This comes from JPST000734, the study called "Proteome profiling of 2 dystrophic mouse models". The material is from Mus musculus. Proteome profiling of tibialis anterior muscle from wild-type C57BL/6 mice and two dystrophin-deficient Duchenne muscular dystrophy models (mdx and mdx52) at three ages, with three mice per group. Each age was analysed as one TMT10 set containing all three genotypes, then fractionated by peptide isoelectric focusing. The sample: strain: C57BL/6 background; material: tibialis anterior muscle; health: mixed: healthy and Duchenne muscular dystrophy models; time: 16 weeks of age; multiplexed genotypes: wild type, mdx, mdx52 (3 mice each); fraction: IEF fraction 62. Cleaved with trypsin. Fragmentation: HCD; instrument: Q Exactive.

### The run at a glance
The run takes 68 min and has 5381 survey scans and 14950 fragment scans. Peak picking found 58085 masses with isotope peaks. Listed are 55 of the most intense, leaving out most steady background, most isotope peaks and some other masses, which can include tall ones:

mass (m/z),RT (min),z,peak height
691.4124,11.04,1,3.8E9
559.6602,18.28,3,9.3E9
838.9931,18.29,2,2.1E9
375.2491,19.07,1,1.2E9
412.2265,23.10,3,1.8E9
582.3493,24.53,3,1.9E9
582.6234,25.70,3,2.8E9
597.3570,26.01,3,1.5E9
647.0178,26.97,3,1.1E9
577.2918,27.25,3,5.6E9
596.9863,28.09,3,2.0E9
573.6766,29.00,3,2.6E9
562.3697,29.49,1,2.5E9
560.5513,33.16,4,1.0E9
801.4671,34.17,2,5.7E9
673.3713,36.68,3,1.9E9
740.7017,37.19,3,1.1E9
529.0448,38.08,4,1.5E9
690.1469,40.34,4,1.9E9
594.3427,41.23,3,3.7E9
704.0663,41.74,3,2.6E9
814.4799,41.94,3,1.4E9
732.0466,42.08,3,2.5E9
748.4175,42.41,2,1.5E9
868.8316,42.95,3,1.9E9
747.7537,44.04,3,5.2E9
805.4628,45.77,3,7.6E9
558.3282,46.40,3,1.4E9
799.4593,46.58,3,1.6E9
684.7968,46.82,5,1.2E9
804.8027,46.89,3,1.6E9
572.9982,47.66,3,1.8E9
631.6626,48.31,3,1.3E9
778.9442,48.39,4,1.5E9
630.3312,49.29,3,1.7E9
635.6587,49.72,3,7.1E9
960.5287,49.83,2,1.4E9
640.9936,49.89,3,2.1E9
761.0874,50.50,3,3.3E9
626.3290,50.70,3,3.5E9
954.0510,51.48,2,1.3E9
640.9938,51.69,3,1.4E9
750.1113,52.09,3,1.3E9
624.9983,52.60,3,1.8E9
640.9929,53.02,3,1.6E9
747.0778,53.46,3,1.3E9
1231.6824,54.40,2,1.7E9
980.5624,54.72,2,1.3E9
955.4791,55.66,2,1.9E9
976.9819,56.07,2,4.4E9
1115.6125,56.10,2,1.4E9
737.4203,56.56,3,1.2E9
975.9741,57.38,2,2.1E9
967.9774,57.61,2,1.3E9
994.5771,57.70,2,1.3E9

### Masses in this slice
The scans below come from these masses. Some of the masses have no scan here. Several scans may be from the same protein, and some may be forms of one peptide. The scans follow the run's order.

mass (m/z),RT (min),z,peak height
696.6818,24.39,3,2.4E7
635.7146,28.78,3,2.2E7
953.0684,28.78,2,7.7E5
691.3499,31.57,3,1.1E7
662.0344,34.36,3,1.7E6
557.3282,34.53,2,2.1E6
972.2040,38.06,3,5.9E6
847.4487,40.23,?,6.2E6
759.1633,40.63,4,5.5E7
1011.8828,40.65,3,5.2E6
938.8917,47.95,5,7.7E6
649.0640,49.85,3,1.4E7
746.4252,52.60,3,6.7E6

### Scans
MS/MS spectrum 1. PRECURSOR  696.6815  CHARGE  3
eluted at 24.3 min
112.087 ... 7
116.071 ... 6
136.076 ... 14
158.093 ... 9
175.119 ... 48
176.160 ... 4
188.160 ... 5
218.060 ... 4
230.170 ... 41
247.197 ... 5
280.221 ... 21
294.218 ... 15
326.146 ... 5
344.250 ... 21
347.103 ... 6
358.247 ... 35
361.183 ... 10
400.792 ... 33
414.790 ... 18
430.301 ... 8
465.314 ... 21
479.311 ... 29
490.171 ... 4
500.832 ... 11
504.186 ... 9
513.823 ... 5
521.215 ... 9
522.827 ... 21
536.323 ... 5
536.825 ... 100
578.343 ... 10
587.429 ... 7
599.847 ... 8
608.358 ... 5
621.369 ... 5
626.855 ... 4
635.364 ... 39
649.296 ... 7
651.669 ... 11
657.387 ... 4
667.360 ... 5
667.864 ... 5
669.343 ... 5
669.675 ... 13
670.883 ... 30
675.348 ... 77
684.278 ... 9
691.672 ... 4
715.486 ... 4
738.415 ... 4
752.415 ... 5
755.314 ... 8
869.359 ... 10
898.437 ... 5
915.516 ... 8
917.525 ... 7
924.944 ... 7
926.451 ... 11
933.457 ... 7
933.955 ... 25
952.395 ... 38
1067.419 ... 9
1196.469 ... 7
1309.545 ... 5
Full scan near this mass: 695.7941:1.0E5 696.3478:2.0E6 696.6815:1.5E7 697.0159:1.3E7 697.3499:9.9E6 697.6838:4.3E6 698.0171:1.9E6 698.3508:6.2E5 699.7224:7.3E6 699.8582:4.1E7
Fragment matches:
175.119  y1 +R
361.183  y3 +GE
521.215  y4 +C(+57.02)
684.278  y5 +Y
755.314  y6 +A
869.359  y7 +N
587.429  b1 +(+229.16)-K(+229.16)
294.218  b1++
715.486  b2 +Q
358.247  b2++
414.790  b3++ +L
479.311  b4++ +E
536.825  b5++ +D
667.360  b7++ +M(+15.99)N
158.093  y1-NH3
504.186  y4-NH3
952.395  y8-CH4SO
1067.419  y9-CH4SO
1196.469  y10-CH4SO
1309.545  y11-CH4SO
675.348  prec-CH4SO+++
347.103  internal C(+57.02)GE
112.087  imm R-NH3
136.076  imm Y
230.170  tag ion
667.864  b7++ 13C
Proposed peptide: (+229.16)-K(+229.16)QLEDM(+15.99)NAYC(+57.02)GER
ID confidence: 0.99

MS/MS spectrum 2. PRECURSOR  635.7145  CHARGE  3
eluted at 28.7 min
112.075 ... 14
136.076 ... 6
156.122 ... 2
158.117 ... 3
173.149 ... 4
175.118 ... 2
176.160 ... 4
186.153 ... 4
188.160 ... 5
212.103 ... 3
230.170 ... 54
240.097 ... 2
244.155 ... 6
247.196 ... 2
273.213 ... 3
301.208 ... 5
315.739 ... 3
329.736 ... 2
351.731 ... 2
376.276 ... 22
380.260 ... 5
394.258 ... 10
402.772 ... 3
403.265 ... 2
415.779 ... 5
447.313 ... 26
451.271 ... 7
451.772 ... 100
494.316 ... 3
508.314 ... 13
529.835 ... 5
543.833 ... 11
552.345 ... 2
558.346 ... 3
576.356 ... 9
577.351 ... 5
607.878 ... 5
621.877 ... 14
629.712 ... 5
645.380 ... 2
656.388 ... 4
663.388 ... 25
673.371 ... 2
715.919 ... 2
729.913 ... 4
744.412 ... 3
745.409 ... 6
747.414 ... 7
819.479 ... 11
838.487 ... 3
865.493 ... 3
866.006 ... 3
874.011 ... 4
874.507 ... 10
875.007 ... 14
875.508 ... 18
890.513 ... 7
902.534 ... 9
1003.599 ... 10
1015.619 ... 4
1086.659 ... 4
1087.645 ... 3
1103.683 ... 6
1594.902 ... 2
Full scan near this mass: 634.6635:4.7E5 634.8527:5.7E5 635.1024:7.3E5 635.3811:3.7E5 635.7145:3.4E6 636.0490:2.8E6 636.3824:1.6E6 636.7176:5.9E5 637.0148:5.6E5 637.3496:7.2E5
Fragment matches:
376.276  y1 +K(+229.16)
447.313  y2 +A
576.356  y3 +E
663.388  y4 +S
890.513  y6 +NL
301.208  b1 +(+229.16)-A
329.736  b2++ +K(+229.16)
380.260  b3++ +T
1015.619  b6 +NAA
508.314  b6++
621.877  b8++ +NL
729.913  b10++ +SE
558.346  y3-H2O
645.380  y4-H2O
656.388  b9-H2O++
273.213  a1
629.712  prec-H2O+++
230.170  tag ion
Proposed peptide: (+229.16)-AK(+229.16)TNAANLSEAK(+229.16)
ID confidence: 0.90

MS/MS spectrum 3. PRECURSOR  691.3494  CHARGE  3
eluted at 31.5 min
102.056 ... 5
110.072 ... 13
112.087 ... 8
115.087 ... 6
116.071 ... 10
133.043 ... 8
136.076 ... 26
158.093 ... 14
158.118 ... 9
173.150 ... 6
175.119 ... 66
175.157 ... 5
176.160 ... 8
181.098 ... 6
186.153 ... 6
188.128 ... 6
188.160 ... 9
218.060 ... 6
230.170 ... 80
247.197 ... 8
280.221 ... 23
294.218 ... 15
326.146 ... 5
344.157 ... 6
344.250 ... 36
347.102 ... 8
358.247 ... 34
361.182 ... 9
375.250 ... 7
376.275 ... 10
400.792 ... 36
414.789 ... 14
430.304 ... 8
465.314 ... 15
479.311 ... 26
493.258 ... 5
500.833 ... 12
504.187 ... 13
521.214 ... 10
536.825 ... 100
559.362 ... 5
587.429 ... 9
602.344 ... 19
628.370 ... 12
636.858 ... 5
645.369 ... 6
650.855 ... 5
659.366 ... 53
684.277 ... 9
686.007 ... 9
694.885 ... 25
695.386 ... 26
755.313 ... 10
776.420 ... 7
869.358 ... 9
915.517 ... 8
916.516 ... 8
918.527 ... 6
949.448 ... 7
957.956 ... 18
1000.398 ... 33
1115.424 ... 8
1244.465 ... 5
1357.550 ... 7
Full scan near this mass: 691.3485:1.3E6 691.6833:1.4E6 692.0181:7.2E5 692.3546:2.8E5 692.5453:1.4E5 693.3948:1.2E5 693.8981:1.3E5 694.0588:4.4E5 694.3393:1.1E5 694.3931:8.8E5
Relative to scan 1, the neutral mass is about 16.00 Da lighter. Shared peaks include scan 1's b4++, b5++, y1, y3, y4, y5, y6 and y7. Shifted by that mass, divided by the ion's charge: scan 1's b7++ to 659.366.
Fragment matches:
175.119  y1 +R
361.182  y3 +GE
181.098  y3++
521.214  y4 +C(+57.02)
684.277  y5 +Y
755.313  y6 +A
869.358  y7 +N
1000.398  y8 +M
1115.424  y9 +D
1244.465  y10 +E
1357.550  y11 +L
587.429  b1 +(+229.16)-K(+229.16)
294.218  b1++
358.247  b2++ +Q
414.789  b3++ +L
479.311  b4++ +E
536.825  b5++ +D
602.344  b6++ +M
659.366  b7++ +N
694.885  b8++ +A
776.420  b9++ +Y
158.093  y1-NH3
344.157  y3-NH3
504.187  y4-NH3
650.855  b7-NH3++
218.060  internal C(+57.02)G
347.102  internal C(+57.02)GE
102.056  imm E
112.087  imm R-NH3
133.043  imm C(cam)
136.076  imm Y
230.170  tag ion
695.386  b8++ 13C
Proposed peptide: (+229.16)-K(+229.16)QLEDMNAYC(+57.02)GER
ID confidence: 0.99

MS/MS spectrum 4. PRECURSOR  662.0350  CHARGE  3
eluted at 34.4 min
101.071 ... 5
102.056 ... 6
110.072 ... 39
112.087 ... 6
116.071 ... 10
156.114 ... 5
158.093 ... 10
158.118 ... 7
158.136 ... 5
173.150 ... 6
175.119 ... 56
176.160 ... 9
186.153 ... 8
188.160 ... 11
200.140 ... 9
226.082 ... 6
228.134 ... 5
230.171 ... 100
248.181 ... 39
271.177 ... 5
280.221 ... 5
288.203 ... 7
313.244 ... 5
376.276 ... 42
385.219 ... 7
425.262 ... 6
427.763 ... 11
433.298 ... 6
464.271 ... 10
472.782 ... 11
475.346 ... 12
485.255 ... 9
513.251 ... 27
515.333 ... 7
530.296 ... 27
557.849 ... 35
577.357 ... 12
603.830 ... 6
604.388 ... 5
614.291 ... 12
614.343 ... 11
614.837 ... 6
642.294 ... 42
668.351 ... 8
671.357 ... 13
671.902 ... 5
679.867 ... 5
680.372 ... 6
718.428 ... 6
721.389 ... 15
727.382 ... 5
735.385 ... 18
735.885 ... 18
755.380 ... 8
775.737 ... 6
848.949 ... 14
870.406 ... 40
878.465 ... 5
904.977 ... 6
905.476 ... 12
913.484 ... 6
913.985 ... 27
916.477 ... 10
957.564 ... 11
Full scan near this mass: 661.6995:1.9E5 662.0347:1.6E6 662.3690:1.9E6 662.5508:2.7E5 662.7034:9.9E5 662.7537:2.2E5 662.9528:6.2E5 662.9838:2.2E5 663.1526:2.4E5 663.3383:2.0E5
Fragment matches:
175.119  y1 +R
288.203  y2 +I
515.333  y4 +IN
557.849  y7++ +K(+229.16)NQ
671.902  y9++ +ID
513.251  b3 +(+229.16)-D(-18.01)GE
642.294  b4 +E
755.380  b5 +I
870.406  b6 +D
671.357  b8++ +K(+229.16)N
735.385  b9++ +Q
848.949  b11++ +IN
158.093  y1-NH3
271.177  y2-NH3
385.219  y3-NH3
485.255  a3
727.382  a5
101.071  imm Q
102.056  imm E
112.087  imm R-NH3
230.171  tag ion
735.885  b9++ 13C
Proposed peptide: (+229.16)-D(-18.01)GEEIDK(+229.16)NQINIR
ID confidence: 0.80
Competing matches: (+229.16)-DGE(-18.01)EIDK(+229.16)NQINIR, 0.05
The site of the modification is ambiguous.

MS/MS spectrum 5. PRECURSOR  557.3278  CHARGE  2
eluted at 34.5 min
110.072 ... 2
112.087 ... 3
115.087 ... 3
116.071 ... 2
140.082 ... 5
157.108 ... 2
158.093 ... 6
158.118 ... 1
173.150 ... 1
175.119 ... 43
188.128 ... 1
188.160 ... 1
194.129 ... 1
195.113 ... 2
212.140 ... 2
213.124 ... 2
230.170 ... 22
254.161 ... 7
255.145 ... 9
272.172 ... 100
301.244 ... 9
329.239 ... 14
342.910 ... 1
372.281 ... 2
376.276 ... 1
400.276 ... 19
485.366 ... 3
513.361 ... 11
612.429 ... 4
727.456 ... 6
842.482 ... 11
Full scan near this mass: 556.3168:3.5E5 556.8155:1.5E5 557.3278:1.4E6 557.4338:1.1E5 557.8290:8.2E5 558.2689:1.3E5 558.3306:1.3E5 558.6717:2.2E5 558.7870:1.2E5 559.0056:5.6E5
Fragment matches:
175.119  y1 +R
272.172  y2 +P
329.239  b1 +(+229.16)-V
400.276  b2 +A
513.361  b3 +I
612.429  b4 +V
727.456  b5 +D
842.482  b6 +D
157.108  y1-H2O
158.093  y1-NH3
254.161  y2-H2O
255.145  y2-NH3
301.244  a1
372.281  a2
485.366  a3
112.087  imm R-NH3
230.170  tag ion
Proposed peptide: (+229.16)-VAIVDDPR
ID confidence: 0.99

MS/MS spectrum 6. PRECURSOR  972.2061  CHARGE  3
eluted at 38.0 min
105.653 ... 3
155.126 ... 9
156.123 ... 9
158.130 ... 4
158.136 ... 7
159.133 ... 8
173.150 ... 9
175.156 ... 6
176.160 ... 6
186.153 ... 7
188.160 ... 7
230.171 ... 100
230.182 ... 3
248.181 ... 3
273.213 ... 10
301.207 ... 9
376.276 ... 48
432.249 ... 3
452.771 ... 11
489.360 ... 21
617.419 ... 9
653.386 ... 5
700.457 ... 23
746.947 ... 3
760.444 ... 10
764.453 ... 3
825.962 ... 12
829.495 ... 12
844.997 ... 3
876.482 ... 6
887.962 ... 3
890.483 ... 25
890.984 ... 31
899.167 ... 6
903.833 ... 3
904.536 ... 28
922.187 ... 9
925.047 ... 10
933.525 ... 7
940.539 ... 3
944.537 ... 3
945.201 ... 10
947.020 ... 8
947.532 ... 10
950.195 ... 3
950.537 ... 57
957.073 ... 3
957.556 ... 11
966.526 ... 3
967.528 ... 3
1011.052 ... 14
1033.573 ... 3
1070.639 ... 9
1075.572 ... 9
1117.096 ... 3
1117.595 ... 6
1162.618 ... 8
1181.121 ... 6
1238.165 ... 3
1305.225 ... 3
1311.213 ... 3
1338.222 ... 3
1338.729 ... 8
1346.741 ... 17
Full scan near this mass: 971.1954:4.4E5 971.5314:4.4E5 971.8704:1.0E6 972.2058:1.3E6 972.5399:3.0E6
Fragment matches:
376.276  y1 +K(+229.16)
489.360  y2 +L
617.419  y3 +Q
764.453  y4 +M(+15.99)
301.207  b1 +(+229.16)-A
432.249  b2 +M
904.536  b4 +K(+229.16)D
452.771  b4++
1033.573  b5 +E
1162.618  b6 +E
760.444  b7++ +K(+229.16)
825.962  b8++ +M
890.483  b9++ +E
947.020  b10++ +L
1011.052  b11++ +Q
1075.572  b12++ +E
700.457  y4-CH4SO
829.495  y5-CH4SO
957.556  y6-CH4SO
1070.639  y7-CH4SO
273.213  a1
950.537  prec-CH4SO+++
230.171  tag ion
890.984  b9++ 13C
Proposed peptide: (+229.16)-AMK(+229.16)DEEK(+229.16)MELQEM(+15.99)QLK(+229.16) picked at isotope +1
ID confidence: 0.90

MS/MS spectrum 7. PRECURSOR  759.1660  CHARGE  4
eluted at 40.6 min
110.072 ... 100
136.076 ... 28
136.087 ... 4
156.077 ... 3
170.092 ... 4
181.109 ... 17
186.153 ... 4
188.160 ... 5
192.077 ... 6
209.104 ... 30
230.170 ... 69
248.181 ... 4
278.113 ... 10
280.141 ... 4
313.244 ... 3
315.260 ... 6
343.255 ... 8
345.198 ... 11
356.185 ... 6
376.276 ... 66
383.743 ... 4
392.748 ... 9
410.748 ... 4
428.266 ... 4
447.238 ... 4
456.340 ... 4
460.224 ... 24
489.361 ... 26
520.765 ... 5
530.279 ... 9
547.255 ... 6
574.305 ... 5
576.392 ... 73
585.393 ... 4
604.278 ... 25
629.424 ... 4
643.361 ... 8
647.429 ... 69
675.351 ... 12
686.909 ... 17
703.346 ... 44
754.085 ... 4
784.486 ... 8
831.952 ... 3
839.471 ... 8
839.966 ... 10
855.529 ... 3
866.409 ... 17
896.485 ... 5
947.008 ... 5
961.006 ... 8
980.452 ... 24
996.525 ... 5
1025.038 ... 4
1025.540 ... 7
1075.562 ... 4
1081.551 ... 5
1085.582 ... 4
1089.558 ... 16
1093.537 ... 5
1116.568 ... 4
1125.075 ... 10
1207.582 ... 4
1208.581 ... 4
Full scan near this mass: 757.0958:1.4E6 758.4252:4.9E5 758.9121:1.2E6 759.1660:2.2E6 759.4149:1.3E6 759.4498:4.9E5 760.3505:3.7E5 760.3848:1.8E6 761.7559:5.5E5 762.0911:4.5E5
Fragment matches:
376.276  y1 +K(+229.16)
489.361  y2 +I
576.392  y3 +S
647.429  y4 +A
784.486  y5 +H
392.748  y5++
855.529  y6 +A
428.266  y6++
345.198  b1 +(+229.16)-D
460.224  b2 +D
547.255  b3 +S
604.278  b4 +G
703.346  b5 +V
866.409  b6 +Y
980.452  b7 +N
1093.537  b8 +I
1207.582  b9 +N
839.471  b11++ +LK(+229.16)
896.485  b12++ +N
961.006  b13++ +E
996.525  b14++ +A
1025.038  b15++ +G
1089.558  b16++ +E
1125.075  b17++ +A
629.424  y4-H2O
383.743  y5-H2O++
1116.568  b17-NH3++
675.351  a5
181.109  internal AH-CO
209.104  internal AH
278.113  internal YN
280.141  internal AHA
585.393  internal NLK(+229.16)
110.072  imm H
136.076  imm Y
230.170  tag ion
839.966  b11++ 13C
1025.540  b15++ 13C
1208.581  b9 13C
Proposed peptide: (+229.16)-DDSGVYNINLK(+229.16)NEAGEAHASIK(+229.16) picked at isotope +1
ID confidence: 0.99

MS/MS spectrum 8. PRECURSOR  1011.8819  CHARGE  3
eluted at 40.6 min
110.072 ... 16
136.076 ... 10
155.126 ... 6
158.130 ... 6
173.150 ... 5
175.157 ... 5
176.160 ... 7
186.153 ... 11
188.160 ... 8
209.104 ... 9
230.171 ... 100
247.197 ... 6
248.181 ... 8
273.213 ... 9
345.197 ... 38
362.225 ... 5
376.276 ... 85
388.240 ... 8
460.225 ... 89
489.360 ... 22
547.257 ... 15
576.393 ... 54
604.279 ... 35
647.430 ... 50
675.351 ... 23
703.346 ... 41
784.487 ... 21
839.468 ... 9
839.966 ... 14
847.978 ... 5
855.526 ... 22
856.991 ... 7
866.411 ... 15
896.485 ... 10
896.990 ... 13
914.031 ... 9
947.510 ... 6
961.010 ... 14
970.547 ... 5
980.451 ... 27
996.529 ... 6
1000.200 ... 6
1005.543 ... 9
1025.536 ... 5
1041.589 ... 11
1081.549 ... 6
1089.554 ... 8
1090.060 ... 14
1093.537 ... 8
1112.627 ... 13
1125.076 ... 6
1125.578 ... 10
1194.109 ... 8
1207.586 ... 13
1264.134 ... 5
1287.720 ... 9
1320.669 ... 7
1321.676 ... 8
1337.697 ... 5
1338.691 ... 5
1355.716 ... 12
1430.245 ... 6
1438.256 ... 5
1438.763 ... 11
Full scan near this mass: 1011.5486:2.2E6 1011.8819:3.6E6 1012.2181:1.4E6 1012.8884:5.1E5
Fragment matches:
376.276  y1 +K(+229.16)
489.360  y2 +I
576.393  y3 +S
647.430  y4 +A
784.487  y5 +H
855.526  y6 +A
1041.589  y8 +GE
1112.627  y9 +A
1355.716  y11 +NE
856.991  y12++ +K(+229.16)
970.547  y14++ +NL
345.197  b1 +(+229.16)-D
460.225  b2 +D
547.257  b3 +S
604.279  b4 +G
703.346  b5 +V
866.411  b6 +Y
980.451  b7 +N
1093.537  b8 +I
1207.586  b9 +N
1320.669  b10 +L
839.468  b11++ +K(+229.16)
896.485  b12++ +N
961.010  b13++ +E
996.529  b14++ +A
1089.554  b16++ +GE
1125.076  b17++ +A
1337.697  y11-H2O
1338.691  y11-NH3
847.978  y12-H2O++
1264.134  b20-NH3++
675.351  a5
1005.543  prec-H2O+++
209.104  internal AH
110.072  imm H
136.076  imm Y
230.171  tag ion
839.966  b11++ 13C
896.990  b12++ 13C
1090.060  b16++ 13C
1125.578  b17++ 13C
1321.676  b10 13C
Proposed peptide: (+229.16)-DDSGVYNINLK(+229.16)NEAGEAHASIK(+229.16) picked at isotope +1
ID confidence: 0.99

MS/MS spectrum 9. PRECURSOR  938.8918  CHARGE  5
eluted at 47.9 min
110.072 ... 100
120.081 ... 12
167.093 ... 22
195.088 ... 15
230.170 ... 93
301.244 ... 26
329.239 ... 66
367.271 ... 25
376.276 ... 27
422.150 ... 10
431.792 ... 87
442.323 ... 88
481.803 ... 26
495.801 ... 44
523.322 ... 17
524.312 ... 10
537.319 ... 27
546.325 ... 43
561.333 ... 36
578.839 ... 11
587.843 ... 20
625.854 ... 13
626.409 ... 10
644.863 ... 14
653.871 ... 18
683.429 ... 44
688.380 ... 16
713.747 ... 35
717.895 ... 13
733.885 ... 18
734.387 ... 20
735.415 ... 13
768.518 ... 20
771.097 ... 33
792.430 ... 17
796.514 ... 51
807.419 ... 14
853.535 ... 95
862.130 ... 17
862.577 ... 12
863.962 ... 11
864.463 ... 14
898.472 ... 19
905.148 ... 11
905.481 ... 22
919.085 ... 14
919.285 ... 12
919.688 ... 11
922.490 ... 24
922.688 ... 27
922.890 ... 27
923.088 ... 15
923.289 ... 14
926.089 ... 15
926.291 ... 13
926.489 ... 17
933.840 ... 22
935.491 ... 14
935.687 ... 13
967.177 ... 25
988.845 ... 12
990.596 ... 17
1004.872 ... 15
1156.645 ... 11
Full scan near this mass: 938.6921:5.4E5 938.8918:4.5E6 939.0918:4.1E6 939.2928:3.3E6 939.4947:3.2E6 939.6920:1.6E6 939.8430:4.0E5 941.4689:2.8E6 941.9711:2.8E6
Fragment matches:
376.276  y1 +K(+229.16)
367.271  y2++ +K(+229.16)
862.577  y3 +E
431.792  y3++
561.333  y6++ +GSD
625.854  y7++ +E
792.430  y15+++
864.463  y17+++ +TD
329.239  b1 +(+229.16)-V
442.323  b2 +L
626.409  b4 +PS
683.429  b5 +G
796.514  b6 +I
853.535  b7 +G
990.596  b8 +H
495.801  b8++
546.325  b9++ +T
653.871  b11++ +TN
733.885  b12++ +C(+57.02)
807.419  b13++ +F
863.962  b14++ +L
524.312  y5-NH3++
537.319  b9-H2O++
587.843  b10-H2O++
644.863  b11-H2O++
898.472  b15-H2O++
301.244  a1
768.518  a6
167.093  internal GH-CO
195.088  internal GH
422.150  internal NC(+57.02)F
110.072  imm H
120.081  imm F
230.170  tag ion
734.387  b12++ 13C
Proposed peptide: (+229.16)-VLPSGIGHTTNC(+57.02)FLSVEGTDGDK(+229.16)AYLM(+15.99)TEGSDEK(+229.16)K(+229.16) picked at isotope +1
ID confidence: 0.99

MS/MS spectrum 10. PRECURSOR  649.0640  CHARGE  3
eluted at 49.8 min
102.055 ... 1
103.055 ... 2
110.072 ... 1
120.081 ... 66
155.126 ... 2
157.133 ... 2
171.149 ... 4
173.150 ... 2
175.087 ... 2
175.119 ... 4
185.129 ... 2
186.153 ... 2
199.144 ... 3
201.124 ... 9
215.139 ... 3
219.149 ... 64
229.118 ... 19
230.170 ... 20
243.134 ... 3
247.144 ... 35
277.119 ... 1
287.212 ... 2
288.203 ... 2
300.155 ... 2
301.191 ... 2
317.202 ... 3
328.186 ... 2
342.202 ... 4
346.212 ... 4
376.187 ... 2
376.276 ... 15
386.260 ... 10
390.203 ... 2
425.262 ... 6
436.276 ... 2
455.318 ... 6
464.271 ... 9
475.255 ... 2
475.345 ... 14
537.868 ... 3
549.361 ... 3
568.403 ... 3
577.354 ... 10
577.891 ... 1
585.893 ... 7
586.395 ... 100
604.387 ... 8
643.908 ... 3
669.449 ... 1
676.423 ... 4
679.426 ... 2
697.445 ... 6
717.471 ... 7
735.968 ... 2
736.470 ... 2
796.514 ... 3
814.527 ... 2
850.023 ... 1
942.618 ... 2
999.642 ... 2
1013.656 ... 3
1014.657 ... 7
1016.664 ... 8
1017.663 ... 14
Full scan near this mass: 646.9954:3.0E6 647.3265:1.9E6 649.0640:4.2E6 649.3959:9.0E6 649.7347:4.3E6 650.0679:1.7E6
Fragment matches:
376.276  y1 +K(+229.16)
475.345  y2 +V
604.387  y3 +E
717.471  y4 +L
537.868  y5++ +K(+229.16)
586.395  y6++ +P
643.908  y7++ +D
679.426  y8++ +A
735.968  y9++ +L
850.023  y11++ +VE
247.144  b2 +FV
346.212  b3 +V
475.255  b4 +E
219.149  a2
157.133  internal LA-CO
171.149  internal VV-CO
185.129  internal LA
199.144  internal VV
201.124  internal VE-CO
215.139  internal EL-CO
229.118  internal VE
243.134  internal EL
300.155  internal LAD
328.186  internal VVE
342.202  internal VEL
455.318  internal PK(+229.16)
568.403  internal PK(+229.16)L
697.445  internal PK(+229.16)LE
796.514  internal PK(+229.16)LEV
102.055  imm E
120.081  imm F
230.170  tag ion
736.470  y9++ 13C
Proposed peptide: FVVELADPK(+229.16)LEVK(+229.16)
ID confidence: 0.99

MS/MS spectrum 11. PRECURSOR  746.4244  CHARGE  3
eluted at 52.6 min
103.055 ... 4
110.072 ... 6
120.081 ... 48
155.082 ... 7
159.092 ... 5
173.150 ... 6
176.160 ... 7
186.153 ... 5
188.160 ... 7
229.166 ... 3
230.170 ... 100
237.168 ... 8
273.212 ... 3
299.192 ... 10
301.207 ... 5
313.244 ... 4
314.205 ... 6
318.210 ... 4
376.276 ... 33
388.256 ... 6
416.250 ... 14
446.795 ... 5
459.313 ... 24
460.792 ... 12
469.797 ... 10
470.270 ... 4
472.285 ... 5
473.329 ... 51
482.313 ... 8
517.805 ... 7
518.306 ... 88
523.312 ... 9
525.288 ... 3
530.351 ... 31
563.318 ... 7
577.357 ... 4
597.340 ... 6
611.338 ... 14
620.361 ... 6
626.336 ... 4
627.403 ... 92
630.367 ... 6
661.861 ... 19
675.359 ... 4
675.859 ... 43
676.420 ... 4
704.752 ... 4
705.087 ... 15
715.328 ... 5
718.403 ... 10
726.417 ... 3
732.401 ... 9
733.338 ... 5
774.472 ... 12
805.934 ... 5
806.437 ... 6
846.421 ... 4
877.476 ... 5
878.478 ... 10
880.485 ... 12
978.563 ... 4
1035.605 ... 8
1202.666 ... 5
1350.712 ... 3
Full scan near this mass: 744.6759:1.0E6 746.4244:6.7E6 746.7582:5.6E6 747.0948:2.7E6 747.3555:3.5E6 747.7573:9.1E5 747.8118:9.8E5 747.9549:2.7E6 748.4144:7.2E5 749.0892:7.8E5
Fragment matches:
376.276  y1 +K(+229.16)
473.329  y2 +P
237.168  y2++
530.351  y3 +G
627.403  y4 +P
314.205  y4++
774.472  y5 +F
1202.666  y9
416.250  b1 +(+229.16)-W
563.318  b2 +F
460.792  b3++ +K(+229.16)
1035.605  b4 +N(+0.98)
518.306  b4++
611.338  b6++ +GE
1350.712  b7 +E
675.859  b7++
732.401  b8++ +I
805.934  b9++ +F
388.256  a1
155.082  internal PG
620.361  internal FK(+229.16)N(+0.98)
120.081  imm F
159.092  imm W
230.170  tag ion
806.437  b9++ 13C
Proposed peptide: (+229.16)-WFK(+229.16)N(+0.98)GEEIFPGPK(+229.16)
ID confidence: 0.99

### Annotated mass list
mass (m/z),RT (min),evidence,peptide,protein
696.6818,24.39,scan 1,(+229.16)-K(+229.16)QLEDM(+15.99)NAYC(+57.02)GER,Mybpc1
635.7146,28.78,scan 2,(+229.16)-AK(+229.16)TNAANLSEAK(+229.16),Nrap
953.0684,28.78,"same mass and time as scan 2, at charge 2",(+229.16)-AK(+229.16)TNAANLSEAK(+229.16),Nrap
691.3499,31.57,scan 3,(+229.16)-K(+229.16)QLEDMNAYC(+57.02)GER,Mybpc1
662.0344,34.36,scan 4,(+229.16)-D(-18.01)GEEIDK(+229.16)NQINIR (site uncertain),Mybpc1
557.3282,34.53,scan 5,(+229.16)-VAIVDDPR,Mybpc1
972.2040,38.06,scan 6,(+229.16)-AMK(+229.16)DEEK(+229.16)MELQEM(+15.99)QLK(+229.16) picked at isotope +1,Tpm2
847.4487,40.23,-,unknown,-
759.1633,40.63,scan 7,(+229.16)-DDSGVYNINLK(+229.16)NEAGEAHASIK(+229.16) picked at isotope +1,Mybpc1
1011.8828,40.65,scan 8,(+229.16)-DDSGVYNINLK(+229.16)NEAGEAHASIK(+229.16) picked at isotope +1,Mybpc1
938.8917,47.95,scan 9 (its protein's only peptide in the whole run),(+229.16)-VLPSGIGHTTNC(+57.02)FLSVEGTDGDK(+229.16)AYLM(+15.99)TEGSDEK(+229.16)K(+229.16) picked at isotope +1,Mfn1 (rests on one peptide)
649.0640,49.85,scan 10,FVVELADPK(+229.16)LEVK(+229.16),Mybpc1
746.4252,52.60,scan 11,(+229.16)-WFK(+229.16)N(+0.98)GEEIFPGPK(+229.16),Mybpc1

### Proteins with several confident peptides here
- Scans 1, 3, 4, 5, 7, 8, 10 and 11: 6 peptides of Myosin-binding protein C, slow-type (Mybpc1, Q6P6L5). These scans cover residues 273-285, 347-359, 375-387, 593-614, 859-871 and 1068-1075 of its 1124 residues.